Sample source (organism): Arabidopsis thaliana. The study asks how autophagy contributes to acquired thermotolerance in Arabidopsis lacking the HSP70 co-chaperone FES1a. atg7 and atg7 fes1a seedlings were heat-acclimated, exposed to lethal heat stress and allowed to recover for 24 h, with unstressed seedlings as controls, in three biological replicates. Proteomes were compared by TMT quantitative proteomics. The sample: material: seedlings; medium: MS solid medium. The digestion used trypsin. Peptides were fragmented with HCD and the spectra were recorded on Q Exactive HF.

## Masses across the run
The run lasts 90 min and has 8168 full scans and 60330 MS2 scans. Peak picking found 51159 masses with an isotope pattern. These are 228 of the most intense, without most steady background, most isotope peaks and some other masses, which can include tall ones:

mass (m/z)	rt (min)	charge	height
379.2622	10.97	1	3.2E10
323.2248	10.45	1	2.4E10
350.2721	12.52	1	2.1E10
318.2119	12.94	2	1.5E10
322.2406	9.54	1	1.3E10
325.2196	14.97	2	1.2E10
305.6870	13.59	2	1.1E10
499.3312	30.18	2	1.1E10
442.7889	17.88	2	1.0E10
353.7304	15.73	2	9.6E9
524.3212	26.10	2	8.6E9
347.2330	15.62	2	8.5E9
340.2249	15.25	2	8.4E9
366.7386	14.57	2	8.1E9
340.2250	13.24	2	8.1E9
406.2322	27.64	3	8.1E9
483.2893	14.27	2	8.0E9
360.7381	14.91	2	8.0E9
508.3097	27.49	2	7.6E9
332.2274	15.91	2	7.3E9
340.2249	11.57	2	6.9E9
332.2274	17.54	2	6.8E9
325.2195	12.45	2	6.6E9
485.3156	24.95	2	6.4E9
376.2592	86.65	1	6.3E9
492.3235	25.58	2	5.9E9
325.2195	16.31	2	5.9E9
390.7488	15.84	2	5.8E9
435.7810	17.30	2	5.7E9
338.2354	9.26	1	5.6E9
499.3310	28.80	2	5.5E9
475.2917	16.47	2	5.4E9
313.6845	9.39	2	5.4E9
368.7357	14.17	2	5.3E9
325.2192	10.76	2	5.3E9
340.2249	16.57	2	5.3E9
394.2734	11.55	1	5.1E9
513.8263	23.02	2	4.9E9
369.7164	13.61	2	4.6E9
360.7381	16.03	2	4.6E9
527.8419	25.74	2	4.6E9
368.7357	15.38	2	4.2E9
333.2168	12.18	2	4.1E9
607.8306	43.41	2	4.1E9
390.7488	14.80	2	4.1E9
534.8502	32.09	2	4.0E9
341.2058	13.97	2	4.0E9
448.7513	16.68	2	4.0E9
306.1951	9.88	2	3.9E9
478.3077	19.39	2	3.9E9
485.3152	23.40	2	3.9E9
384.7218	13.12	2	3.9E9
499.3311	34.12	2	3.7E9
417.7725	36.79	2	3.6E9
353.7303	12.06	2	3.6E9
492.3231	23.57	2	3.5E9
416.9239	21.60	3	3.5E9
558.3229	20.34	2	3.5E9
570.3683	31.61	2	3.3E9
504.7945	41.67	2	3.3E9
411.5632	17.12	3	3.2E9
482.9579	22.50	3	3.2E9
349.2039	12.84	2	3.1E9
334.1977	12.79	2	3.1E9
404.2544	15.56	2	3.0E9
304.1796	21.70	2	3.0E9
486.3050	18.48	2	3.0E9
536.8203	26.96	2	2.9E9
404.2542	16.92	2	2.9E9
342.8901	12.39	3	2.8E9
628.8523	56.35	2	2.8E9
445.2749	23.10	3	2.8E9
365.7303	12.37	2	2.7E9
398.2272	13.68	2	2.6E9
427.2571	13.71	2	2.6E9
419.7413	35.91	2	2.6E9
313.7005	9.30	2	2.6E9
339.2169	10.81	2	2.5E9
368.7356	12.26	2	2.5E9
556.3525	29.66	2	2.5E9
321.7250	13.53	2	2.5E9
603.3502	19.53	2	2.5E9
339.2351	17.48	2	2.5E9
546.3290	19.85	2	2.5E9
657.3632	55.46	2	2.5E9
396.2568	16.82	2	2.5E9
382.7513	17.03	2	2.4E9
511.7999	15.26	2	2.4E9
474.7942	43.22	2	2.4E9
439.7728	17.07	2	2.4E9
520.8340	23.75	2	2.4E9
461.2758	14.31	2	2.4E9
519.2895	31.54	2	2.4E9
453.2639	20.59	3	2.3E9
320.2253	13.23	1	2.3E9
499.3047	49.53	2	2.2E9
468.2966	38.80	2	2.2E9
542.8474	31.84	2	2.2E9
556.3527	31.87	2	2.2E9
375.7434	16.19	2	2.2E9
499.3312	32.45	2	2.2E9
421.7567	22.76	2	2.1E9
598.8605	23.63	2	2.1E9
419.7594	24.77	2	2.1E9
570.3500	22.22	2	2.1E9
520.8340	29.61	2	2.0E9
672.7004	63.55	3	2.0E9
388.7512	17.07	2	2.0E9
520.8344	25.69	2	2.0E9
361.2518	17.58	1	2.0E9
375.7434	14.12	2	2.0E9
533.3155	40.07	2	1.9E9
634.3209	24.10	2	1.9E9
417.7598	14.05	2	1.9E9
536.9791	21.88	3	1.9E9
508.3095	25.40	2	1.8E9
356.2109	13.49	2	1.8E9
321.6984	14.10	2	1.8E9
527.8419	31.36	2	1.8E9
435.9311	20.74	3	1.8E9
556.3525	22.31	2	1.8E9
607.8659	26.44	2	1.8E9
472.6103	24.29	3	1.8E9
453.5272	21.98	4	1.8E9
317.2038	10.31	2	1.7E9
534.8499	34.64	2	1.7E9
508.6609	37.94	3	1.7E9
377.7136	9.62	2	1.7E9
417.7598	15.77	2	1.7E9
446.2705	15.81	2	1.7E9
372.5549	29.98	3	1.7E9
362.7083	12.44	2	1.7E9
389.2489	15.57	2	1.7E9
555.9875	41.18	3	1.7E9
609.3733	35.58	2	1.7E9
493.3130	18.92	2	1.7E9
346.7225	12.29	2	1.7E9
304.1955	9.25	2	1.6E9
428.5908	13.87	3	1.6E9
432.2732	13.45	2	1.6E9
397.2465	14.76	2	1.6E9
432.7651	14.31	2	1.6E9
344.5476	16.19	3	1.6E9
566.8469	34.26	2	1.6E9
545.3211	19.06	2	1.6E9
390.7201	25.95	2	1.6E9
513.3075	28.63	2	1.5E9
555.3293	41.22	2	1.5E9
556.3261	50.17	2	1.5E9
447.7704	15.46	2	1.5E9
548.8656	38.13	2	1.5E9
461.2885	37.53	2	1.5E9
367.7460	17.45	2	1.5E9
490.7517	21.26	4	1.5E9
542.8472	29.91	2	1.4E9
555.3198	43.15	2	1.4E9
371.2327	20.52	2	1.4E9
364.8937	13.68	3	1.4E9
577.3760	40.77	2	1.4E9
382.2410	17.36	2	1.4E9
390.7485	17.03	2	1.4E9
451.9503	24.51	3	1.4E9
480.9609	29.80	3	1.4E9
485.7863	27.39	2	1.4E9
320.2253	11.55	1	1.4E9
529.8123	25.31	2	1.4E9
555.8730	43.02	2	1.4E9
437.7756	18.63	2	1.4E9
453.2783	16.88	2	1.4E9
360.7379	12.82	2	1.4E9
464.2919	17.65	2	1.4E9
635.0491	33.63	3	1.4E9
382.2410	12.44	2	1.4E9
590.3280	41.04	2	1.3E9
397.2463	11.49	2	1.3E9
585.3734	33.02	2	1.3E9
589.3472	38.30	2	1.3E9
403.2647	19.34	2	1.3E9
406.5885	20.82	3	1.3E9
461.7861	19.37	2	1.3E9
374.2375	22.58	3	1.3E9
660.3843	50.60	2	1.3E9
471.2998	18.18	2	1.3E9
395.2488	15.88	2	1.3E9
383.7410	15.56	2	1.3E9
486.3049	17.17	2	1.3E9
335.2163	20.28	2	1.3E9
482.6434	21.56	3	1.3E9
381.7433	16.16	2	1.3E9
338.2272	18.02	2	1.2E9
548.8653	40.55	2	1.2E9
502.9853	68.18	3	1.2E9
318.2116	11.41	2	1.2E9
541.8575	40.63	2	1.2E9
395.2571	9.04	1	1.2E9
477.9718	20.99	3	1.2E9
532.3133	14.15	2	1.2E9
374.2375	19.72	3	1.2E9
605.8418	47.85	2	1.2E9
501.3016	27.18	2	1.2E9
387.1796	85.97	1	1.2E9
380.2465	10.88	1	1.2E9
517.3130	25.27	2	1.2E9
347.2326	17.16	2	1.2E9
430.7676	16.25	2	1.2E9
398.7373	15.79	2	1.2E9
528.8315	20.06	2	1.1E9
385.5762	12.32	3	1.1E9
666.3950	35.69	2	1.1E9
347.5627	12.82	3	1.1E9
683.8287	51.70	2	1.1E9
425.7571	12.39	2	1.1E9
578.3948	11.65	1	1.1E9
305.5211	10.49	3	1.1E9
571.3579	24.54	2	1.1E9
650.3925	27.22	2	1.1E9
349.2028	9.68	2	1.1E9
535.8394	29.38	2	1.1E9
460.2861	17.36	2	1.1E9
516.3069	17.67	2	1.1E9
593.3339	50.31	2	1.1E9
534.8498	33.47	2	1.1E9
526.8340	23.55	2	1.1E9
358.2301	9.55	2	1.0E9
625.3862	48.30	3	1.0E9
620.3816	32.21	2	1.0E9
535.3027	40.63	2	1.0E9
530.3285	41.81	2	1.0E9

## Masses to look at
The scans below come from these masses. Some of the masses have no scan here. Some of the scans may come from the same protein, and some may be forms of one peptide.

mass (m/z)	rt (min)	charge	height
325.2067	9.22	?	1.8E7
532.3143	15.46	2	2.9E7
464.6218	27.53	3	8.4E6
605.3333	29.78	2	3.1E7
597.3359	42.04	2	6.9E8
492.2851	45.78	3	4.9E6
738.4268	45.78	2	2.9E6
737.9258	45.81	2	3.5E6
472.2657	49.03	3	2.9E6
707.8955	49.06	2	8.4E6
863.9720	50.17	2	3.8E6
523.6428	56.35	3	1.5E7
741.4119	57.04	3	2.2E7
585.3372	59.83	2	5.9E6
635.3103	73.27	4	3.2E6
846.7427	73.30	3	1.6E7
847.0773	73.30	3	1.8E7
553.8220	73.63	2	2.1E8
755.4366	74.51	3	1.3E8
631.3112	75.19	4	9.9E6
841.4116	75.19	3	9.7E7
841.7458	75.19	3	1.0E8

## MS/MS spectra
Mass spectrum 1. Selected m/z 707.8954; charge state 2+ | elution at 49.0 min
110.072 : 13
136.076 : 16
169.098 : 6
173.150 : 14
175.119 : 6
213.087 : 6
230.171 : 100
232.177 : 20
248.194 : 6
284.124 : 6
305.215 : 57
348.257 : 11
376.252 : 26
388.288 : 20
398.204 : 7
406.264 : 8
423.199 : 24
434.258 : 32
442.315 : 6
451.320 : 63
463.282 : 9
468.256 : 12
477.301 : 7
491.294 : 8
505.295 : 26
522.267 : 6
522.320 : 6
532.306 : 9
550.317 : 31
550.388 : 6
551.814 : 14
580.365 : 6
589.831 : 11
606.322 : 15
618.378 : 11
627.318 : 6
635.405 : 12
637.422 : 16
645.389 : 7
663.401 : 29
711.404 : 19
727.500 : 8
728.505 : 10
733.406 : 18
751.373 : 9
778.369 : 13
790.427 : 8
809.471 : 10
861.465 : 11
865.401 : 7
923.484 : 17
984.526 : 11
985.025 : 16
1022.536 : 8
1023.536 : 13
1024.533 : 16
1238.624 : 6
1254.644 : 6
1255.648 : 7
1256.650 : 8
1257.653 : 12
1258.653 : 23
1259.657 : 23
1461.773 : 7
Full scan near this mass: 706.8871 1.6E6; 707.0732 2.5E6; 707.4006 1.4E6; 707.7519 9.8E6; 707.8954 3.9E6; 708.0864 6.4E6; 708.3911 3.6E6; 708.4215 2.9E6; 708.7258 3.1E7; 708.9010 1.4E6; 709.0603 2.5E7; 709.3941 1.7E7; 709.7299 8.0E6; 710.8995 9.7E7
Peak identities: intact tag 305.215, y1 451.320, b1 491.294, y2 550.388, b2 606.322, y3 637.422, b4 778.369, y5 809.471, b5 865.401
Best candidate: [TMTpro]-WDGDSVK[TMTpro] (90%)
Apparently also in the isolation window: [TMTpro]-EAIDGAYVDK[TMTpro]K[TMTpro] (3+), giving b2 505.295, b3 618.378, b4 733.406, b5 790.427, b6 861.465, b7 1024.533, b9 1238.624

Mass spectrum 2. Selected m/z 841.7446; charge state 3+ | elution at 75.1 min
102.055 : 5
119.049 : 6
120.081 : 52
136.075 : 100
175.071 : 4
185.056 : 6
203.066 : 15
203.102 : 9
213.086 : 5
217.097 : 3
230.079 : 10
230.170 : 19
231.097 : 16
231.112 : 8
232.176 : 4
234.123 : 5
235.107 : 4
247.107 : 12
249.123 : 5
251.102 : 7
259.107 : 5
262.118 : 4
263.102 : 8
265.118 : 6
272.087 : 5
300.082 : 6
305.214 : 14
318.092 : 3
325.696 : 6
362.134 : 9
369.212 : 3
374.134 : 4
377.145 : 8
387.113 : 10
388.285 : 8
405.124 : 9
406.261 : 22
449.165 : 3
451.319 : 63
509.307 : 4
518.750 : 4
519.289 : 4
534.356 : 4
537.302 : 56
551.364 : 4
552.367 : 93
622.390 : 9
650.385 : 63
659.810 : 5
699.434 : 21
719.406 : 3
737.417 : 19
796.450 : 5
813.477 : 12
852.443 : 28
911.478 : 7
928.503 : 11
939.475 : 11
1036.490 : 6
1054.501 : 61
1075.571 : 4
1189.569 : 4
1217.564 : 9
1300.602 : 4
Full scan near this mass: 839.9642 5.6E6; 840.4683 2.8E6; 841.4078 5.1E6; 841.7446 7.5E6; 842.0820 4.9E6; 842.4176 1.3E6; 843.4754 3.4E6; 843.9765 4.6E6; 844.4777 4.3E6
Peak identities: imm. E 102.055, imm. F 120.081, imm. Y 136.075, int SD-CO 175.071, int SD-H2O 185.056, int SD 203.066, int TE-CO 203.102, int TE-H2O 213.086, int DN 230.079, int TE 231.097, int FT-H2O 231.112, int NF-CO 234.123, int FD-CO 235.107, int YT-H2O 247.107, int FT 249.123, int NF 262.118, int FD 263.102, int YT 265.118, int DSD-H2O 300.082, intact tag 305.214, int DSD 318.092, int FDN 377.145, int SDSD 405.124, b1 406.261, y1 451.319, a2 509.307, b2-H2O 519.289, y2-H2O 534.356, b2 537.302, y2 552.367, a3 622.390, b3 650.385, y3 699.434, b4-H2O 719.406, b4 737.417, y4-NH3 796.450, y4 813.477, b5 852.443, y5-NH3 911.478, y5 928.503, b6 939.475, b7-H2O 1036.490, b7 1054.501, y6 1075.571, a8 1189.569, b8 1217.564, b9-H2O 1300.602
Best candidate: [TMTpro]-TMISDSDYTEFDNFTK[TMTpro] via the M+1 peak (99%)

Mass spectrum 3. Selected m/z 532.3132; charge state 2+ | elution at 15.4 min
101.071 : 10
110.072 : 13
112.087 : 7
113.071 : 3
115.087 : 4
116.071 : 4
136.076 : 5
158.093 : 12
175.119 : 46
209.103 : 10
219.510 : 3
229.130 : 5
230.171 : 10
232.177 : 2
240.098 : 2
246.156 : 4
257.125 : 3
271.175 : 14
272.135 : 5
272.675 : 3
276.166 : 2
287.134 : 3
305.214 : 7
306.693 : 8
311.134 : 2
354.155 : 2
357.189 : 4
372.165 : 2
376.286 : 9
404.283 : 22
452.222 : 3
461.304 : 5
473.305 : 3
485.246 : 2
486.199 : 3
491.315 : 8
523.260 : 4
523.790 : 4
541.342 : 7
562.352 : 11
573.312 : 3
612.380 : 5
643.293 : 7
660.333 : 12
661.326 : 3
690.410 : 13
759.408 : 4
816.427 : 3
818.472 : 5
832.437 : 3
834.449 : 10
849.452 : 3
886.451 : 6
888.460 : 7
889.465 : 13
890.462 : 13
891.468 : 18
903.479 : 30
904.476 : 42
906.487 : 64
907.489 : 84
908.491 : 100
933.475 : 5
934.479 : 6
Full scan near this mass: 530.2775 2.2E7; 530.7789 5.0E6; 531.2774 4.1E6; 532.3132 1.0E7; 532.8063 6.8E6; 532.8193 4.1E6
Peak identities: imm. Q 101.071, imm. R-NH3 112.087, y1-NH3 158.093, y1 175.119, y2-NH3 229.130, y2 246.156, int SAQ 287.134, intact tag 305.214, y3-NH3 357.189, a1 376.286, b1 404.283, b2-H2O 473.305, y4-NH3 485.246, b2 491.315, b3 562.352, y5 573.312, b4 690.410, b5 818.472
Best candidate: [TMTpro]-VSAQQAR (99%)

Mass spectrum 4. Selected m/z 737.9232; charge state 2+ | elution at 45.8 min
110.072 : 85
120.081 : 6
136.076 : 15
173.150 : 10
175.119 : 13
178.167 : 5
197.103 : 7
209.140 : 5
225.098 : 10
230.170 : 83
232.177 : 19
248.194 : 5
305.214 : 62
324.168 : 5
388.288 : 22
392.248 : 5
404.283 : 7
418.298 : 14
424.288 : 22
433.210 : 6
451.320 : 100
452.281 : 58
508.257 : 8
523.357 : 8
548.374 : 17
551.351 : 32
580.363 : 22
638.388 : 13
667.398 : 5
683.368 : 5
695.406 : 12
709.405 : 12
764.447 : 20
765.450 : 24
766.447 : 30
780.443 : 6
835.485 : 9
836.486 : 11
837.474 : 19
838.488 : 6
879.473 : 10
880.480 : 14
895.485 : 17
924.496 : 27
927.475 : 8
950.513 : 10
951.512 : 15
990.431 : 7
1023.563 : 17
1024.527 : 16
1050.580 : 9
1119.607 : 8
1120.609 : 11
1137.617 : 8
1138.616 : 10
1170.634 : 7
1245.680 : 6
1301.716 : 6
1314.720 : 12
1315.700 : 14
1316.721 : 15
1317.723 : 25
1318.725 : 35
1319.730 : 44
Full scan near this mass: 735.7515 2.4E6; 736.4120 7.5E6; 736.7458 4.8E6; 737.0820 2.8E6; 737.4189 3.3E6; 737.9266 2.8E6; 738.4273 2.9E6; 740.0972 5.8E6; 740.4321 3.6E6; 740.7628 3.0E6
Peak identities: imm. F 120.081, intact tag 305.214, a1 424.288, y1 451.320, b1 452.281, a2 523.357, b2 551.351, y2 580.363, b3 638.388, b4 695.406, y3 709.405, b5 766.447, y4 780.443, b6 895.485, y6 924.496, y7 1023.563, b7 1024.527
Best candidate: [TMTpro]-FVSGAEEK[TMTpro] (99%)

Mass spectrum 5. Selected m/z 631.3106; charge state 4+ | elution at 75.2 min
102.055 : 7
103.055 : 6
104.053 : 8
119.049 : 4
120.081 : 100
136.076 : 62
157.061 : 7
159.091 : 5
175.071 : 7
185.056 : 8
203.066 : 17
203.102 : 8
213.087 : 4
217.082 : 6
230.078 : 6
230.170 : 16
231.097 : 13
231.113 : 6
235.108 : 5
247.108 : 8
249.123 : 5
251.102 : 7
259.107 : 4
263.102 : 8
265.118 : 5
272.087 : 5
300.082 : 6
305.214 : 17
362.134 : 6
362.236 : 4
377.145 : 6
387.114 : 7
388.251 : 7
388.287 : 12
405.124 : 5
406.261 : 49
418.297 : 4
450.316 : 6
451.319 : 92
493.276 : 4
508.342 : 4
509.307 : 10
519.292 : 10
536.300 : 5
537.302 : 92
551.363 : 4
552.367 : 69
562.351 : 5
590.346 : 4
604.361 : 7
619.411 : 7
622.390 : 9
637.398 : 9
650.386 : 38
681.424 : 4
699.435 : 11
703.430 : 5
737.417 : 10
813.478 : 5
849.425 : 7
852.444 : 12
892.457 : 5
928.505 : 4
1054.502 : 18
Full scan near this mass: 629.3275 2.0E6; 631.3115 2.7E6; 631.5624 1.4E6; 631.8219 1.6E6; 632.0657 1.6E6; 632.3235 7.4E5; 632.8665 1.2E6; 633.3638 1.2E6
Peak identities: imm. E 102.055, imm. M 104.053, imm. F 120.081, imm. Y 136.076, int SD-CO 175.071, int SD-H2O 185.056, int SD 203.066, int TE-CO 203.102, int TE-H2O 213.087, int DN 230.078, int TE 231.097, int FT-H2O 231.113, int FD-CO 235.108, int YT-H2O 247.108, int FT 249.123, int FD 263.102, int YT 265.118, intact tag 305.214, int FDN 377.145, int SDSD 405.124, b1 406.261, y1 451.319, a2 509.307, b2-H2O 519.292, b2 537.302, y2 552.367, a3 622.390, b3 650.386, y3-H2O 681.424, y3 699.435, b4 737.417, y4 813.478, b5 852.444, y5 928.505, b7 1054.502
Best candidate: [TMTpro]-TMISDSDYTEFDNFTK[TMTpro] (99%)

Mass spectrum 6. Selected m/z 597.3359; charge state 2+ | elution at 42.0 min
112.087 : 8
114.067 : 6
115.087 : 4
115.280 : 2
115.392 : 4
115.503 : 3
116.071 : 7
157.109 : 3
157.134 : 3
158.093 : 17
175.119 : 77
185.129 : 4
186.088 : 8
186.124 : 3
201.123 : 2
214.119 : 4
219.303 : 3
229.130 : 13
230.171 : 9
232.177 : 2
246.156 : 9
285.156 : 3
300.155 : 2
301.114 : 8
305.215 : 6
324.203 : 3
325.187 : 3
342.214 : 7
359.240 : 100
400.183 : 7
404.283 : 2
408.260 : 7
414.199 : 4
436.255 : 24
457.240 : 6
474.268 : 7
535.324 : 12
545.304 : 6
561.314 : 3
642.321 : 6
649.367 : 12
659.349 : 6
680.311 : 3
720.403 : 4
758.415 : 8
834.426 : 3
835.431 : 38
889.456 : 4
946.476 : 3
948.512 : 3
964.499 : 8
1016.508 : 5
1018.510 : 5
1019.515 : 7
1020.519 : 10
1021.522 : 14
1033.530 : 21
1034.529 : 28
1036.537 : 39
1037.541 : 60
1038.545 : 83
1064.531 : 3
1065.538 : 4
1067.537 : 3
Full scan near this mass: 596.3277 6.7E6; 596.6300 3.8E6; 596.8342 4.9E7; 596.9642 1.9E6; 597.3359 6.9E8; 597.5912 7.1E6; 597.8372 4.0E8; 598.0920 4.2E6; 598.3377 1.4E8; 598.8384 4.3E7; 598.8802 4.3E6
Peak identities: imm. R-NH3 112.087, y1-H2O 157.109, int LA-CO 157.134, y1-NH3 158.093, y1 175.119, int LA 185.129, int NA 186.088, int VN-CO 186.124, int VN 214.119, y2-NH3 229.130, y2 246.156, int VNA 285.156, int ADL 300.155, int NAD 301.114, intact tag 305.215, y3-NH3 342.214, y3 359.240, int VNAD 400.183, a1 408.260, int NADL 414.199, b1 436.255, y4-NH3 457.240, y4 474.268, b2 535.324, y5 545.304, y6-NH3 642.321, b3 649.367, y6 659.349, b4 720.403, y7 758.415, b5 835.431, b6 948.512
Best candidate: [TMTpro]-MVNADLAR (99%)

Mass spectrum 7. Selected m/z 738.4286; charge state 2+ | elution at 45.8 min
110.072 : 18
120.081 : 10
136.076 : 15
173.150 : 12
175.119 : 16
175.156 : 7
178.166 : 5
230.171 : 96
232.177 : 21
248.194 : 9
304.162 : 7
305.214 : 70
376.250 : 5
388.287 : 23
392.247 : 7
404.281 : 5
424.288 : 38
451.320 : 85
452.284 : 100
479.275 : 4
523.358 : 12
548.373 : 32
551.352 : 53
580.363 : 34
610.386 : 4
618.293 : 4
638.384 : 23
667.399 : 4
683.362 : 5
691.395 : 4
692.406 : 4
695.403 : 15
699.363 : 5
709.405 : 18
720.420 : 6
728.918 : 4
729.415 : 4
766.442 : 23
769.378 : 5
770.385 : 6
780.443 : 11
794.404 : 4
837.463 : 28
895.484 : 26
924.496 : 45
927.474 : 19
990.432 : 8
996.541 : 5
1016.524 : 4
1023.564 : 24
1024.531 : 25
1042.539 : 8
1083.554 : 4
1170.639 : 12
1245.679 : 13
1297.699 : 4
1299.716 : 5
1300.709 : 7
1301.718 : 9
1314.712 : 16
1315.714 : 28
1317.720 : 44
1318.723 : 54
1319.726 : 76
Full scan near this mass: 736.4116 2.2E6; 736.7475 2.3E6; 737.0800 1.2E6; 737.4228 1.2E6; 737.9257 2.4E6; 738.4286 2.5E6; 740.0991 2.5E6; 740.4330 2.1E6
Peak identities: imm. F 120.081, intact tag 305.214, a1 424.288, y1 451.320, b1 452.284, a2 523.358, b2 551.352, y2 580.363, a3 610.386, b3 638.384, y3-H2O 691.395, b4 695.403, y3 709.405, precursor-H2O^2+ 728.918, precursor-NH3^2+ 729.415, b5 766.442, y4 780.443, y5 837.463, b6 895.484, y6 924.496, y7 1023.564, b7 1024.531
Best candidate: [TMTpro]-FVSGAEEK[TMTpro] via the M+1 peak (99%)

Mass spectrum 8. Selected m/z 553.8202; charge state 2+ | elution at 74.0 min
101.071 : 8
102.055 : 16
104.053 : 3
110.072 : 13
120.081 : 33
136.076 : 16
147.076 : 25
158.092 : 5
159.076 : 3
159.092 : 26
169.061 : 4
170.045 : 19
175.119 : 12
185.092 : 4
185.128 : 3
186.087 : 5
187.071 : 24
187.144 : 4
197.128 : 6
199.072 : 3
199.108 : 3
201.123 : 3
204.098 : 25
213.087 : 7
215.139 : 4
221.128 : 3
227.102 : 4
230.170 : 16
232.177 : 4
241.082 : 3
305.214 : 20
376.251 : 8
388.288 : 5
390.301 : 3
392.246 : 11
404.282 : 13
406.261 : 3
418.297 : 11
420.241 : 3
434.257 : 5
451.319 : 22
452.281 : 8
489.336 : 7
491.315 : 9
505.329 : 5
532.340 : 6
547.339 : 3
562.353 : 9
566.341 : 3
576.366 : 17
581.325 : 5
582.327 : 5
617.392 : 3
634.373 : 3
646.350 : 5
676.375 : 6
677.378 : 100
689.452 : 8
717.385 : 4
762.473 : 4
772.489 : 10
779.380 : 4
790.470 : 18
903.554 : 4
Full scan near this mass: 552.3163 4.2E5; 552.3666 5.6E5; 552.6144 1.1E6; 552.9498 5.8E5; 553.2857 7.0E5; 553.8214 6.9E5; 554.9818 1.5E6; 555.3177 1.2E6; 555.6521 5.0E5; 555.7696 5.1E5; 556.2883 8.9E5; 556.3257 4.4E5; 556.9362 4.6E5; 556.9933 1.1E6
Peak identities: imm. Q 101.071, y1 147.076, y2-H2O 186.087, y2-NH3 187.071, y2 204.098, intact tag 305.214, b1 392.246, b2 491.315, b3 562.353, b4 677.378, a5 762.473, b5 790.470, b6 903.554
Best candidate: [TMTpro]-SVADILGQ (99%)

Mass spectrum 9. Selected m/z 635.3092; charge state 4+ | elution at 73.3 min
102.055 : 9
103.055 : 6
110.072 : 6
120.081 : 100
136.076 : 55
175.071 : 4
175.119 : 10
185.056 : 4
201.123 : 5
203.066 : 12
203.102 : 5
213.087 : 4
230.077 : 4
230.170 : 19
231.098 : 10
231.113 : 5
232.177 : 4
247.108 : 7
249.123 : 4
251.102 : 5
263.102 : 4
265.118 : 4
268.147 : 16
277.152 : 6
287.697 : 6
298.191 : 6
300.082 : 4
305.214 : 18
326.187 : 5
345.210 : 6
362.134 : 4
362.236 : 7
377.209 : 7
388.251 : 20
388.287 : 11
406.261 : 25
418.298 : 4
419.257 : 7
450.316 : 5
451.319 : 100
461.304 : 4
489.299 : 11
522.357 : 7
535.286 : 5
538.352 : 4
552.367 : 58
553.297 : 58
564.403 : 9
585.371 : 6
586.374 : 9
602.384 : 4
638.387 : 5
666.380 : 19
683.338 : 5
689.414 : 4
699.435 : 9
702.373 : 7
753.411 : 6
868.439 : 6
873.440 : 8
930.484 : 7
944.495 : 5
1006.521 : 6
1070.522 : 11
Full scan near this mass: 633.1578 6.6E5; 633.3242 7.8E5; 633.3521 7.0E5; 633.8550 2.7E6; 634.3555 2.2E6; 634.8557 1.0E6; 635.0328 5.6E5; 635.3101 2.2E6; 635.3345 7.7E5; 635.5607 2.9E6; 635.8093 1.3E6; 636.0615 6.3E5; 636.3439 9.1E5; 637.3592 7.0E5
Relative to scan 5, the neutral mass is about 15.99 Da heavier. Recurring here: scan 5's b1, y1, y2 and y3. Shifted by that mass: scan 5's b2 to 553.297, b3 to 666.380, b4 to 753.411, b5 to 868.439.
Peak identities: imm. E 102.055, imm. F 120.081, imm. Y 136.076, int SD-CO 175.071, int SD-H2O 185.056, int IS 201.123, int SD 203.066, int TE-CO 203.102, int TE-H2O 213.087, int DN 230.077, int TE 231.098, int FT-H2O 231.113, int YT-H2O 247.108, int FT 249.123, int FD 263.102, int YT 265.118, intact tag 305.214, b1 406.261, y1 451.319, b2-CH4SO 489.299, b2-H2O 535.286, y2 552.367, b2 553.297, b3-CH4SO 602.384, a3 638.387, b3 666.380, b4-CH4SO 689.414, y3 699.435, b4 753.411, b5 868.439
Best candidate: [TMTpro]-TM[Oxidation]ISDSDYTEFDNFTK[TMTpro] (99%)

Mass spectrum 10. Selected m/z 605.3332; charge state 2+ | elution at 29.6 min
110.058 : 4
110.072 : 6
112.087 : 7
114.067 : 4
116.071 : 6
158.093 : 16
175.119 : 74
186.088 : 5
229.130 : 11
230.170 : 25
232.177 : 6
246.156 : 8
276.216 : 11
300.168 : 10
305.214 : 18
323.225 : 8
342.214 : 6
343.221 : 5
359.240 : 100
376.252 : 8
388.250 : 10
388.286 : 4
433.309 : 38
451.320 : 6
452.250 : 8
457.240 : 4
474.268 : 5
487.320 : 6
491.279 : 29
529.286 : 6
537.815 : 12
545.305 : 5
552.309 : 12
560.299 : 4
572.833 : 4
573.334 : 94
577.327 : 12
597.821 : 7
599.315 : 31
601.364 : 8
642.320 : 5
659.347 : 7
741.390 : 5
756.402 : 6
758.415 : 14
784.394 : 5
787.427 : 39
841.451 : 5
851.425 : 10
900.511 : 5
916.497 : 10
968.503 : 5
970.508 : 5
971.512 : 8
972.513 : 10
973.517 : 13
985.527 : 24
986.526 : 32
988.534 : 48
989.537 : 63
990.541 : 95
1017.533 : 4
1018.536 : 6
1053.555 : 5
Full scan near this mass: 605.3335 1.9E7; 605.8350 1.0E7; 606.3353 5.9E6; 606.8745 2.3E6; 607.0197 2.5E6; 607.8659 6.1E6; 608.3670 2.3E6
Relative to scan 6, this peptide measures about 15.99 Da heavier. Recurring here: scan 6's y1, y2, y3, y4, y5, y6 and y7. Moved by the same mass: that scan's b1 to 452.250, b5 to 851.425.
Peak identities: imm. R-NH3 112.087, y1-NH3 158.093, y1 175.119, y2-NH3 229.130, y2 246.156, intact tag 305.214, y3-NH3 342.214, y3 359.240, b1 452.250, y4-NH3 457.240, y4 474.268, b2-CH4SO 487.320, y5 545.305, precursor-CH4SO^2+ 573.334, b3-CH4SO 601.364, y6-NH3 642.320, y6 659.347, y7-NH3 741.390, y7 758.415, b5-CH4SO 787.427, b5 851.425, b6-CH4SO 900.511, b7-H2O 1017.533
Best candidate: [TMTpro]-M[Oxidation]VNADLAR (99%)

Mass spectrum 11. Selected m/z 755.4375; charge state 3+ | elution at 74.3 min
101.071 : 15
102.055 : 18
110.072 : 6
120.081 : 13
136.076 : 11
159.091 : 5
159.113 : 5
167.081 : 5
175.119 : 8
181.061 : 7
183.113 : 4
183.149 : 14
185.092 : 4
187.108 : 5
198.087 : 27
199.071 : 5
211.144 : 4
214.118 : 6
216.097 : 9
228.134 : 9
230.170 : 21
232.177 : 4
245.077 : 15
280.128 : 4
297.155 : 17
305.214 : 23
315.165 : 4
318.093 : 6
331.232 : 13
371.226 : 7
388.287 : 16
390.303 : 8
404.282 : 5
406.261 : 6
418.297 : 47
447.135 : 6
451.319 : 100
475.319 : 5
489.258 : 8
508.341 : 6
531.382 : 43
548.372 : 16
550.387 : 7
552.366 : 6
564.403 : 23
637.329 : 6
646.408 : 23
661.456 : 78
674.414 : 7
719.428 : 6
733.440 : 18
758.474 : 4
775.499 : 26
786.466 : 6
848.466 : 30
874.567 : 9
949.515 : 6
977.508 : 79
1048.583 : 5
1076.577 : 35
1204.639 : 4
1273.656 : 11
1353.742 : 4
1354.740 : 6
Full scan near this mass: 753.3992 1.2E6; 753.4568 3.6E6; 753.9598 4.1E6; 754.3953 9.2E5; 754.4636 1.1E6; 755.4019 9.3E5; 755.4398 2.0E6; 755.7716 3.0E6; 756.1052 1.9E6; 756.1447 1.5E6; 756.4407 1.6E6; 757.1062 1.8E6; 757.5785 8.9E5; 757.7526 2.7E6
Peak identities: imm. Q 101.071, imm. E 102.055, int SV-CO 159.113, int PI-CO 183.149, int SV 187.108, int QS-H2O 198.087, int PI 211.144, int VN 214.118, int QS 216.097, int VQ 228.134, int DE 245.077, int VQS-H2O 297.155, intact tag 305.214, int VQS 315.165, int N[Deamidated]SD 318.093, y3^2+ 331.232, a1 390.303, b1 418.297, int N[Deamidated]SDE 447.135, y1 451.319, b2 531.382, y2 564.403, b3 646.408, y3 661.456, b4 733.440, y4-NH3 758.474, y4 775.499, b5 848.466, y5 874.567, a6 949.515, b6 977.508, a7 1048.583, b7 1076.577, b8 1204.639, b9-H2O 1273.656
Best candidate: [TMTpro]-IIN[Deamidated]SDEVQSVVNPIK[TMTpro] (99%)

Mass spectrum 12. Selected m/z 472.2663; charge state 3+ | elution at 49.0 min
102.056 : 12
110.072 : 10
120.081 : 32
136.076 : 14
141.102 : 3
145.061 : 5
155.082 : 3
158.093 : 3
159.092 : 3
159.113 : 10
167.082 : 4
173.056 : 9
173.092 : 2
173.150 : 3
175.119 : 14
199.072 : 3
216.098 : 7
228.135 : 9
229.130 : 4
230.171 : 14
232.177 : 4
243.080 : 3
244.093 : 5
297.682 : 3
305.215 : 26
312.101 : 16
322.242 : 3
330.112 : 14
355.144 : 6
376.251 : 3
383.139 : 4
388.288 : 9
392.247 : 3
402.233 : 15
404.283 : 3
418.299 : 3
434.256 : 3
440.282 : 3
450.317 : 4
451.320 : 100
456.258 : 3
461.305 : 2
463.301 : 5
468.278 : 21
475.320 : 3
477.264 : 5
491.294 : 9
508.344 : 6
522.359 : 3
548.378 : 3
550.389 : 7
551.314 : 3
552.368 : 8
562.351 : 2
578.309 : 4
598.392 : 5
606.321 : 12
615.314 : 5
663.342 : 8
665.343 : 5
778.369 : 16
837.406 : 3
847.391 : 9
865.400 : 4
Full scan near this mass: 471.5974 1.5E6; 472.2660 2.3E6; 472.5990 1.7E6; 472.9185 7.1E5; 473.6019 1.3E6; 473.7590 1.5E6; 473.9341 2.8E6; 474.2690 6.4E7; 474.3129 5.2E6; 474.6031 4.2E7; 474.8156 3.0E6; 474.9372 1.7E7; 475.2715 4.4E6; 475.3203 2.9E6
The same neutral mass as scan 1, at another charge and at about the same time. Recurring here: that scan's b1, b2, b4, b5, y1 and y2.
Peak identities: imm. W 159.092, intact tag 305.215, y1 451.320, a1 463.301, b1 491.294, y2 550.389, b2 606.321, b3 663.342, b4 778.369, a5 837.406, b5-H2O 847.391, b5 865.400
Best candidate: [TMTpro]-WDGDSVK[TMTpro] (99%)

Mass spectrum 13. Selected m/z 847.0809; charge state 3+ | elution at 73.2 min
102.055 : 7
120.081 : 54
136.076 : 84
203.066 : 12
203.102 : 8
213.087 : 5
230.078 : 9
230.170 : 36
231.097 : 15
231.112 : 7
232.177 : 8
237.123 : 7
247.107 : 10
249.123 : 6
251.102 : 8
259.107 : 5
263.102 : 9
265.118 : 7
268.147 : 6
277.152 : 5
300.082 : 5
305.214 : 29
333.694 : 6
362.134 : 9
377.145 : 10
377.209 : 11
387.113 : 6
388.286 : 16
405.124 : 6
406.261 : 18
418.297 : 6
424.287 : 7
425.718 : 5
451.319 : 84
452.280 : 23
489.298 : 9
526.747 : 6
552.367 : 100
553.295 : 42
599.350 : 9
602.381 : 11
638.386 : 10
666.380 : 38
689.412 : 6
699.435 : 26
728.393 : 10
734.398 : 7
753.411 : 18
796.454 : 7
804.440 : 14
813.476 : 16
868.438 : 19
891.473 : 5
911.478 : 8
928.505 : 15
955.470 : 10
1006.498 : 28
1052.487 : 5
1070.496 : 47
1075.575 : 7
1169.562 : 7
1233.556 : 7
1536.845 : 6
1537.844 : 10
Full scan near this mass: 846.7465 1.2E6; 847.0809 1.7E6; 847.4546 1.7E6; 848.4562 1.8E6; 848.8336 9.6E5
Peak identities: imm. E 102.055, imm. F 120.081, imm. Y 136.076, int SD 203.066, int TE-CO 203.102, int TE-H2O 213.087, int DN 230.078, int TE 231.097, int FT-H2O 231.112, int YT-CO 237.123, int YT-H2O 247.107, int FT 249.123, int FD 263.102, int YT 265.118, intact tag 305.214, int FDN 377.145, int SDSD 405.124, b1 406.261, y1 451.319, b2-CH4SO 489.298, y2 552.367, b2 553.295, b3-CH4SO 602.381, a3 638.386, b3 666.380, b4-CH4SO 689.412, y3 699.435, b4 753.411, y4-NH3 796.454, b5-CH4SO 804.440, y4 813.476, b5 868.438, b6-CH4SO 891.473, y5-NH3 911.478, y5 928.505, b6 955.470, b7-CH4SO 1006.498, b7-H2O 1052.487, b7 1070.496, y6 1075.575, b8-CH4SO 1169.562, b8 1233.556
Best candidate: [TMTpro]-TM[Oxidation]ISDSDYTEFDNFTK[TMTpro] via the M+1 peak (99%)

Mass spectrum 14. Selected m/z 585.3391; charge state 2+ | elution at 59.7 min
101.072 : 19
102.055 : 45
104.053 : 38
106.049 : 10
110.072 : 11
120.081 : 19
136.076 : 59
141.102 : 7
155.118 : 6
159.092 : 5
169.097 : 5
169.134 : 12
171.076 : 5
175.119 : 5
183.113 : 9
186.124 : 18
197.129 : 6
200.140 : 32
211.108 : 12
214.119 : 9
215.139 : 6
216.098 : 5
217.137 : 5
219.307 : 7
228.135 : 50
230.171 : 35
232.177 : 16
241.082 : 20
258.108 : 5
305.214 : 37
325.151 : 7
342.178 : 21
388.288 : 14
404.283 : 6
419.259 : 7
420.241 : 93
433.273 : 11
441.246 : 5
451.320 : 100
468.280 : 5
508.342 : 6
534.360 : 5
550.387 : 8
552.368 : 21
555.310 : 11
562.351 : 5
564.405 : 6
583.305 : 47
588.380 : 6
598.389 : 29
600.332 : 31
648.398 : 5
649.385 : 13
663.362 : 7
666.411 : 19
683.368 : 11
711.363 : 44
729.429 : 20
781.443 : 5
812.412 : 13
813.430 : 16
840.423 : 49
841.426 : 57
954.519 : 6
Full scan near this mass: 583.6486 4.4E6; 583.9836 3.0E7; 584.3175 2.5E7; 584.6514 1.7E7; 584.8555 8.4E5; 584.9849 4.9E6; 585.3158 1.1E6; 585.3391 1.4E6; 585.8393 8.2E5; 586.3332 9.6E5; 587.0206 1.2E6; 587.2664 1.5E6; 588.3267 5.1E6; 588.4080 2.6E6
Peak identities: imm. M 104.053, imm. F 120.081, a2 200.140, b2-NH3 211.108, b2 228.135, intact tag 305.214, b3-NH3 325.151, b3 342.178, b4 441.246, y1 451.320, y2 598.389, y3 729.429
Best candidate: NLNVMFK[TMTpro] (98%)

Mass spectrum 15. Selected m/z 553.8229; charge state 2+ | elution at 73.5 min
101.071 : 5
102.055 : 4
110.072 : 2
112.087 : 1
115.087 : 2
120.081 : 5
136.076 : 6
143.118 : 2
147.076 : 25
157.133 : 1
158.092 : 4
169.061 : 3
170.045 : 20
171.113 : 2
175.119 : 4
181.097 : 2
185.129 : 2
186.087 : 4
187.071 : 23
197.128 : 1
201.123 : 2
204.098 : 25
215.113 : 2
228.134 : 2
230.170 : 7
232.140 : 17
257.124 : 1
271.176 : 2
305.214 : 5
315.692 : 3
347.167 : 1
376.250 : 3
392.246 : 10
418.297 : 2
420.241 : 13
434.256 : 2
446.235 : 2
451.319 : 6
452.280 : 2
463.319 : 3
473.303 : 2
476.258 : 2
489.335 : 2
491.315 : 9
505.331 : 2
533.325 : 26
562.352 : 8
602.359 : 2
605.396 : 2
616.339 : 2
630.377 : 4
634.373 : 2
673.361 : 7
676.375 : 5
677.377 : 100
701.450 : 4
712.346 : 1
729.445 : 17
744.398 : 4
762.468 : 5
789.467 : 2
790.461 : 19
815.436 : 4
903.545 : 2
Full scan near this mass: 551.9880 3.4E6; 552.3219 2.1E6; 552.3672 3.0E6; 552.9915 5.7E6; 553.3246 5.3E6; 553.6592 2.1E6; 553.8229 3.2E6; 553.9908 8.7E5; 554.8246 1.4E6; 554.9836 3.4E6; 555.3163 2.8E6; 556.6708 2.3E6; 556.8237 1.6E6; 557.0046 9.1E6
The same precursor as scan 8. The peaks in common include that scan's b1, b2, b3, b4, b5, b6, y1 and y2.
Peak identities: imm. Q 101.071, int VA-CO 143.118, y1 147.076, int VA 171.113, y2-H2O 186.087, y2-NH3 187.071, y2 204.098, intact tag 305.214, b1 392.246, a2 463.319, b2-H2O 473.303, b2 491.315, b3 562.352, b4 677.377, a5 762.468, b5 790.461, b6 903.545
Best candidate: [TMTpro]-SVADILGQ (99%)
Apparently also in the isolation window: [TMTpro]-DIPVIAAGGIVDGR (3+), giving y1 175.119, y2 232.140, y3 347.167, y4 446.235, b2 533.325, y6 616.339, b3 630.377, y7 673.361, b4 729.445, y8 744.398, y9 815.436

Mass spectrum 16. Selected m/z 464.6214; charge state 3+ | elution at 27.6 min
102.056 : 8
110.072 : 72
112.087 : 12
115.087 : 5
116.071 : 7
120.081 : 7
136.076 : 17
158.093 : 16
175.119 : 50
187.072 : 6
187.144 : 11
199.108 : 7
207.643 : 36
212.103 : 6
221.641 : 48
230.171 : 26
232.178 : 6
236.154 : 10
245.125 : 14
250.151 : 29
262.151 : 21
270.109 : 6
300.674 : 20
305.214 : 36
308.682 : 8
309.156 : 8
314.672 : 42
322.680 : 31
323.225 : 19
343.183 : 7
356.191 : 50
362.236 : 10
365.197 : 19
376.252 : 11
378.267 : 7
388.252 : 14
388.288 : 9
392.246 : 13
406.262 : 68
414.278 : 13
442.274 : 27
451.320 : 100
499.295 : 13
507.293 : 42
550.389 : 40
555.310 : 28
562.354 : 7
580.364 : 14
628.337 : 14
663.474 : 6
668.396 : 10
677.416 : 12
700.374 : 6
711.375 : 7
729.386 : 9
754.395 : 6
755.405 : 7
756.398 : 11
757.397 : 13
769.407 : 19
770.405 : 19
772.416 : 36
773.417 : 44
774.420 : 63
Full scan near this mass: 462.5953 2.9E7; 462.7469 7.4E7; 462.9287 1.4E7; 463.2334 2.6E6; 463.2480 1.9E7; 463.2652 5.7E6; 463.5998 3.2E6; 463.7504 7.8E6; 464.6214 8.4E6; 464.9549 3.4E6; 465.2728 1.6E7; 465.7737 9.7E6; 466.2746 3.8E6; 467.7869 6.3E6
Peak identities: imm. E 102.056, imm. H 110.072, b1^2+ 221.641, b2^2+ 250.151, intact tag 305.214, b3^2+ 314.672, b4-H2O^2+ 356.191, b4^2+ 365.197, a1 414.278, b1 442.274, y1 451.320, b2 499.295, y2 550.389, b3 628.337, y3 663.474, b4-H2O 711.375, b4 729.386
Best candidate: [TMTpro]-HGETLVK[TMTpro] (99%)

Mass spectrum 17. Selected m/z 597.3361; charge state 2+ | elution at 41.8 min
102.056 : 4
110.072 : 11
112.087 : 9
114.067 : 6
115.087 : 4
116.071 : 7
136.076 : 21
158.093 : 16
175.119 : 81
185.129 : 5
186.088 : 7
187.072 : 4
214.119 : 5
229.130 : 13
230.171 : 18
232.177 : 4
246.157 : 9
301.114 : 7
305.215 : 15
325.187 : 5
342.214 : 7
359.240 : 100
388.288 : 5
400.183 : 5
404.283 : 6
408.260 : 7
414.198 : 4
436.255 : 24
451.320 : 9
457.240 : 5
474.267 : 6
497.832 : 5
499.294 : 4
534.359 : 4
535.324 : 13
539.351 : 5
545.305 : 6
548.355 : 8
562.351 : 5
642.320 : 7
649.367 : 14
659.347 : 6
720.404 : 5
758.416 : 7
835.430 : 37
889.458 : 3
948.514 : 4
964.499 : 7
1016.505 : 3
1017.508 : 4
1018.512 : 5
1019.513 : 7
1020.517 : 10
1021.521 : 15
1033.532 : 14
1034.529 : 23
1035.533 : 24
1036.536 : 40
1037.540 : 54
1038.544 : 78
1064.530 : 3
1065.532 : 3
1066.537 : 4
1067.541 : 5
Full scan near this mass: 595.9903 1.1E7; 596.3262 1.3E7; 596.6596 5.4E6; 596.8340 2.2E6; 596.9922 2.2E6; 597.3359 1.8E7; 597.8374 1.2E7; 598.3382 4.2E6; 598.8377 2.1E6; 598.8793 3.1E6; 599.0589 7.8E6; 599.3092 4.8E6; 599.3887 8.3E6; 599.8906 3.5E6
Same precursor as scan 6 and at about the same time. Recurring here: scan 6's b6, y1, y2, y3, y4, y5, y6 and y7.
Peak identities: imm. R-NH3 112.087, y1-NH3 158.093, y1 175.119, int LA 185.129, int NA 186.088, int AD 187.072, int VN 214.119, y2-NH3 229.130, y2 246.157, int NAD 301.114, intact tag 305.215, y3-NH3 342.214, y3 359.240, int VNAD 400.183, a1 408.260, int NADL 414.198, b1 436.255, y4-NH3 457.240, y4 474.267, b2 535.324, y5 545.305, y6-NH3 642.320, b3 649.367, y6 659.347, b4 720.404, y7 758.416, b5 835.430, b6 948.514
Best candidate: [TMTpro]-MVNADLAR (99%)

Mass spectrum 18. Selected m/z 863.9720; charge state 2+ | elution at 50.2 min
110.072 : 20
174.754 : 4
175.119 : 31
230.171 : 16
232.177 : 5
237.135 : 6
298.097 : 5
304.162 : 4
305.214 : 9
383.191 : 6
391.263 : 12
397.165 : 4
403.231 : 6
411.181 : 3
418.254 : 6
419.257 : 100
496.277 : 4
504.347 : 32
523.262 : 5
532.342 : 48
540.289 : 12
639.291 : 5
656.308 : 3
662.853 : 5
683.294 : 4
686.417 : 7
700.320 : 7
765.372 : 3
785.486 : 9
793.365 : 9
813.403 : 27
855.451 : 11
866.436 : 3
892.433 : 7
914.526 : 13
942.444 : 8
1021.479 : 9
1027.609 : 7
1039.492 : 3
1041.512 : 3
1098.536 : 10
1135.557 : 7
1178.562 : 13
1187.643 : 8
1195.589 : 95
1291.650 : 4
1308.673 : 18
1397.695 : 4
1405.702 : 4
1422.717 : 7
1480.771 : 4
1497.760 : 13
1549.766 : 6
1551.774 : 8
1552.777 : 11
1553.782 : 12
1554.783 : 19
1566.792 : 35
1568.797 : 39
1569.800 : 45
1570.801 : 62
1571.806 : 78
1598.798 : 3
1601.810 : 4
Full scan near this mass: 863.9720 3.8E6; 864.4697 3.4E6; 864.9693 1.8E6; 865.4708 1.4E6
Peak identities: imm. H 110.072, y1 175.119, int HV 237.135, int C[Carbamidomethyl]H 298.097, y2 304.162, intact tag 305.214, int PGVE 383.191, a1 391.263, int C[Carbamidomethyl]HV 397.165, y3 403.231, int LC[Carbamidomethyl]H 411.181, b1 419.257, int PGVEL 496.277, a2 504.347, y4-NH3 523.262, b2 532.342, y4 540.289, int PGVELC[Carbamidomethyl] 656.308, b9^2+ 662.853, y5-NH3 683.294, b4 686.417, y5 700.320, b5 785.486, y6 813.403, precursor-NH3^2+ 855.451, b6 914.526, y7 942.444, b7 1027.609, y8 1041.512, y9 1098.536, y10-NH3 1178.562, b8 1187.643, y10 1195.589, y11-NH3 1291.650, y11 1308.673
Best candidate: [TMTpro]-NLPGVELC[Carbamidomethyl]HVER (90%)

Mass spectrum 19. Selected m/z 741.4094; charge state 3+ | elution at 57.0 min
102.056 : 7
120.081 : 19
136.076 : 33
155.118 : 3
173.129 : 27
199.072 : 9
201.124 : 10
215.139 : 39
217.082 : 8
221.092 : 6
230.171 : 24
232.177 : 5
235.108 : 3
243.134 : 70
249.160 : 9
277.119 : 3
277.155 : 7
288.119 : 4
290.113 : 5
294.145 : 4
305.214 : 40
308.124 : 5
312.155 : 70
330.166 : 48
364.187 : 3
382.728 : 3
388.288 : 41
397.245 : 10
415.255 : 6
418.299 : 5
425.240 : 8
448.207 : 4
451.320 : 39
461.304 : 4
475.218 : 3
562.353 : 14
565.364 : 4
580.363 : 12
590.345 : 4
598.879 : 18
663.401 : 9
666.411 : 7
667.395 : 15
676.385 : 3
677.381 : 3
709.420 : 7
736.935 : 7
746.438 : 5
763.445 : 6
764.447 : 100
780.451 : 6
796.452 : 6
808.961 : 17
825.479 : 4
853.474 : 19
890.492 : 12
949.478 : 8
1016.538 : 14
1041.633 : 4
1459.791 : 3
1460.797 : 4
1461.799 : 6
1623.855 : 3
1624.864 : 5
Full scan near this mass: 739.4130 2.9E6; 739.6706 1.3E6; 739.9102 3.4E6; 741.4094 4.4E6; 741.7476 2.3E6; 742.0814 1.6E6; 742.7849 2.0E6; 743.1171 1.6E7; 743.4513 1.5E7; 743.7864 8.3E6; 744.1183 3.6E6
Peak identities: imm. E 102.056, imm. F 120.081, imm. Y 136.076, int SI-CO 173.129, int ES-H2O 199.072, int SI 201.124, a2 215.139, int ES 217.082, int YG 221.092, int SF 235.108, b2 243.134, int IY-CO 249.160, int FE 277.119, int IY 277.155, int YGS-H2O 290.113, intact tag 305.214, int YGS 308.124, b3-H2O 312.155, b3 330.166, int SIY 364.187, y4^2+ 382.728, b4-H2O 425.240, y1 451.320, y2-H2O 562.353, y2 580.363, y5^2+ 598.879, y6^2+ 663.401, y3 667.395, int FEK[TMTpro] 709.420, y7^2+ 736.935, y4-H2O 746.438, y4 764.447, y8^2+ 780.451, int SFEK[TMTpro] 796.452, y9^2+ 808.961, y10^2+ 890.492, b12-H2O 1624.864
Best candidate: LESIYGSFEK[TMTpro]PSEK[TMTpro] (99%)

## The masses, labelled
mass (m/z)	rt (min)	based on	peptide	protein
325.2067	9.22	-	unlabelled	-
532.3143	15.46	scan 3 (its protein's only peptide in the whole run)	[TMTpro]-VSAQQAR	HY5 (or a close relative) (rests on one peptide)
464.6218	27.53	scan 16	[TMTpro]-HGETLVK[TMTpro]	TFCC
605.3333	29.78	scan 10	[TMTpro]-M[Oxidation]VNADLAR	RPL4D (or a close relative)
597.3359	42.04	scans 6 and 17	[TMTpro]-MVNADLAR	RPL4D (or a close relative)
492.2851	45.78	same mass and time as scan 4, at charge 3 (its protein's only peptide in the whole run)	[TMTpro]-FVSGAEEK[TMTpro]	ELP2 (rests on one peptide)
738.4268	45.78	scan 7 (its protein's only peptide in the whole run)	[TMTpro]-FVSGAEEK[TMTpro] via the M+1 peak	ELP2 (rests on one peptide)
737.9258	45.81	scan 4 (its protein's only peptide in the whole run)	[TMTpro]-FVSGAEEK[TMTpro]	ELP2 (rests on one peptide)
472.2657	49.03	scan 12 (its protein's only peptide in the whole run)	[TMTpro]-WDGDSVK[TMTpro]	At5g42850 (rests on one peptide)
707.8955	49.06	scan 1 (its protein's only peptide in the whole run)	[TMTpro]-WDGDSVK[TMTpro]	At5g42850 (rests on one peptide)
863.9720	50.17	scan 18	[TMTpro]-NLPGVELC[Carbamidomethyl]HVER	RPL4D (or a close relative)
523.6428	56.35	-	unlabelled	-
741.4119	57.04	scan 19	LESIYGSFEK[TMTpro]PSEK[TMTpro]	RPL4D (or a close relative)
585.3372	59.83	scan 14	NLNVMFK[TMTpro]	RPL4D
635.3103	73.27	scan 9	[TMTpro]-TM[Oxidation]ISDSDYTEFDNFTK[TMTpro]	RPL4D (or a close relative)
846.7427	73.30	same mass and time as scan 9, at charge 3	[TMTpro]-TM[Oxidation]ISDSDYTEFDNFTK[TMTpro]	RPL4D (or a close relative)
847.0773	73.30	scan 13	[TMTpro]-TM[Oxidation]ISDSDYTEFDNFTK[TMTpro] via the M+1 peak	RPL4D (or a close relative)
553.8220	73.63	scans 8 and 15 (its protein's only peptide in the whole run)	[TMTpro]-SVADILGQ	CURT1C (rests on one peptide)
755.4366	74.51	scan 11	[TMTpro]-IIN[Deamidated]SDEVQSVVNPIK[TMTpro]	RPL4D
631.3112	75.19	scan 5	[TMTpro]-TMISDSDYTEFDNFTK[TMTpro]	RPL4D (or a close relative)
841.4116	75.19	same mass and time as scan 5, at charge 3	[TMTpro]-TMISDSDYTEFDNFTK[TMTpro]	RPL4D (or a close relative)
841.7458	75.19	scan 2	[TMTpro]-TMISDSDYTEFDNFTK[TMTpro] via the M+1 peak	RPL4D (or a close relative)

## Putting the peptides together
- Scans 2, 5, 6, 9, 10, 11, 13, 14, 17, 18 and 19: 6 peptides of Large ribosomal subunit protein uL4y (RPL4D, P49691). These scans cover residues 230-241, 267-280, 291-313, 328-334 and 386-401 of its 407 residues. 4 of the peptides could also come from a close relative.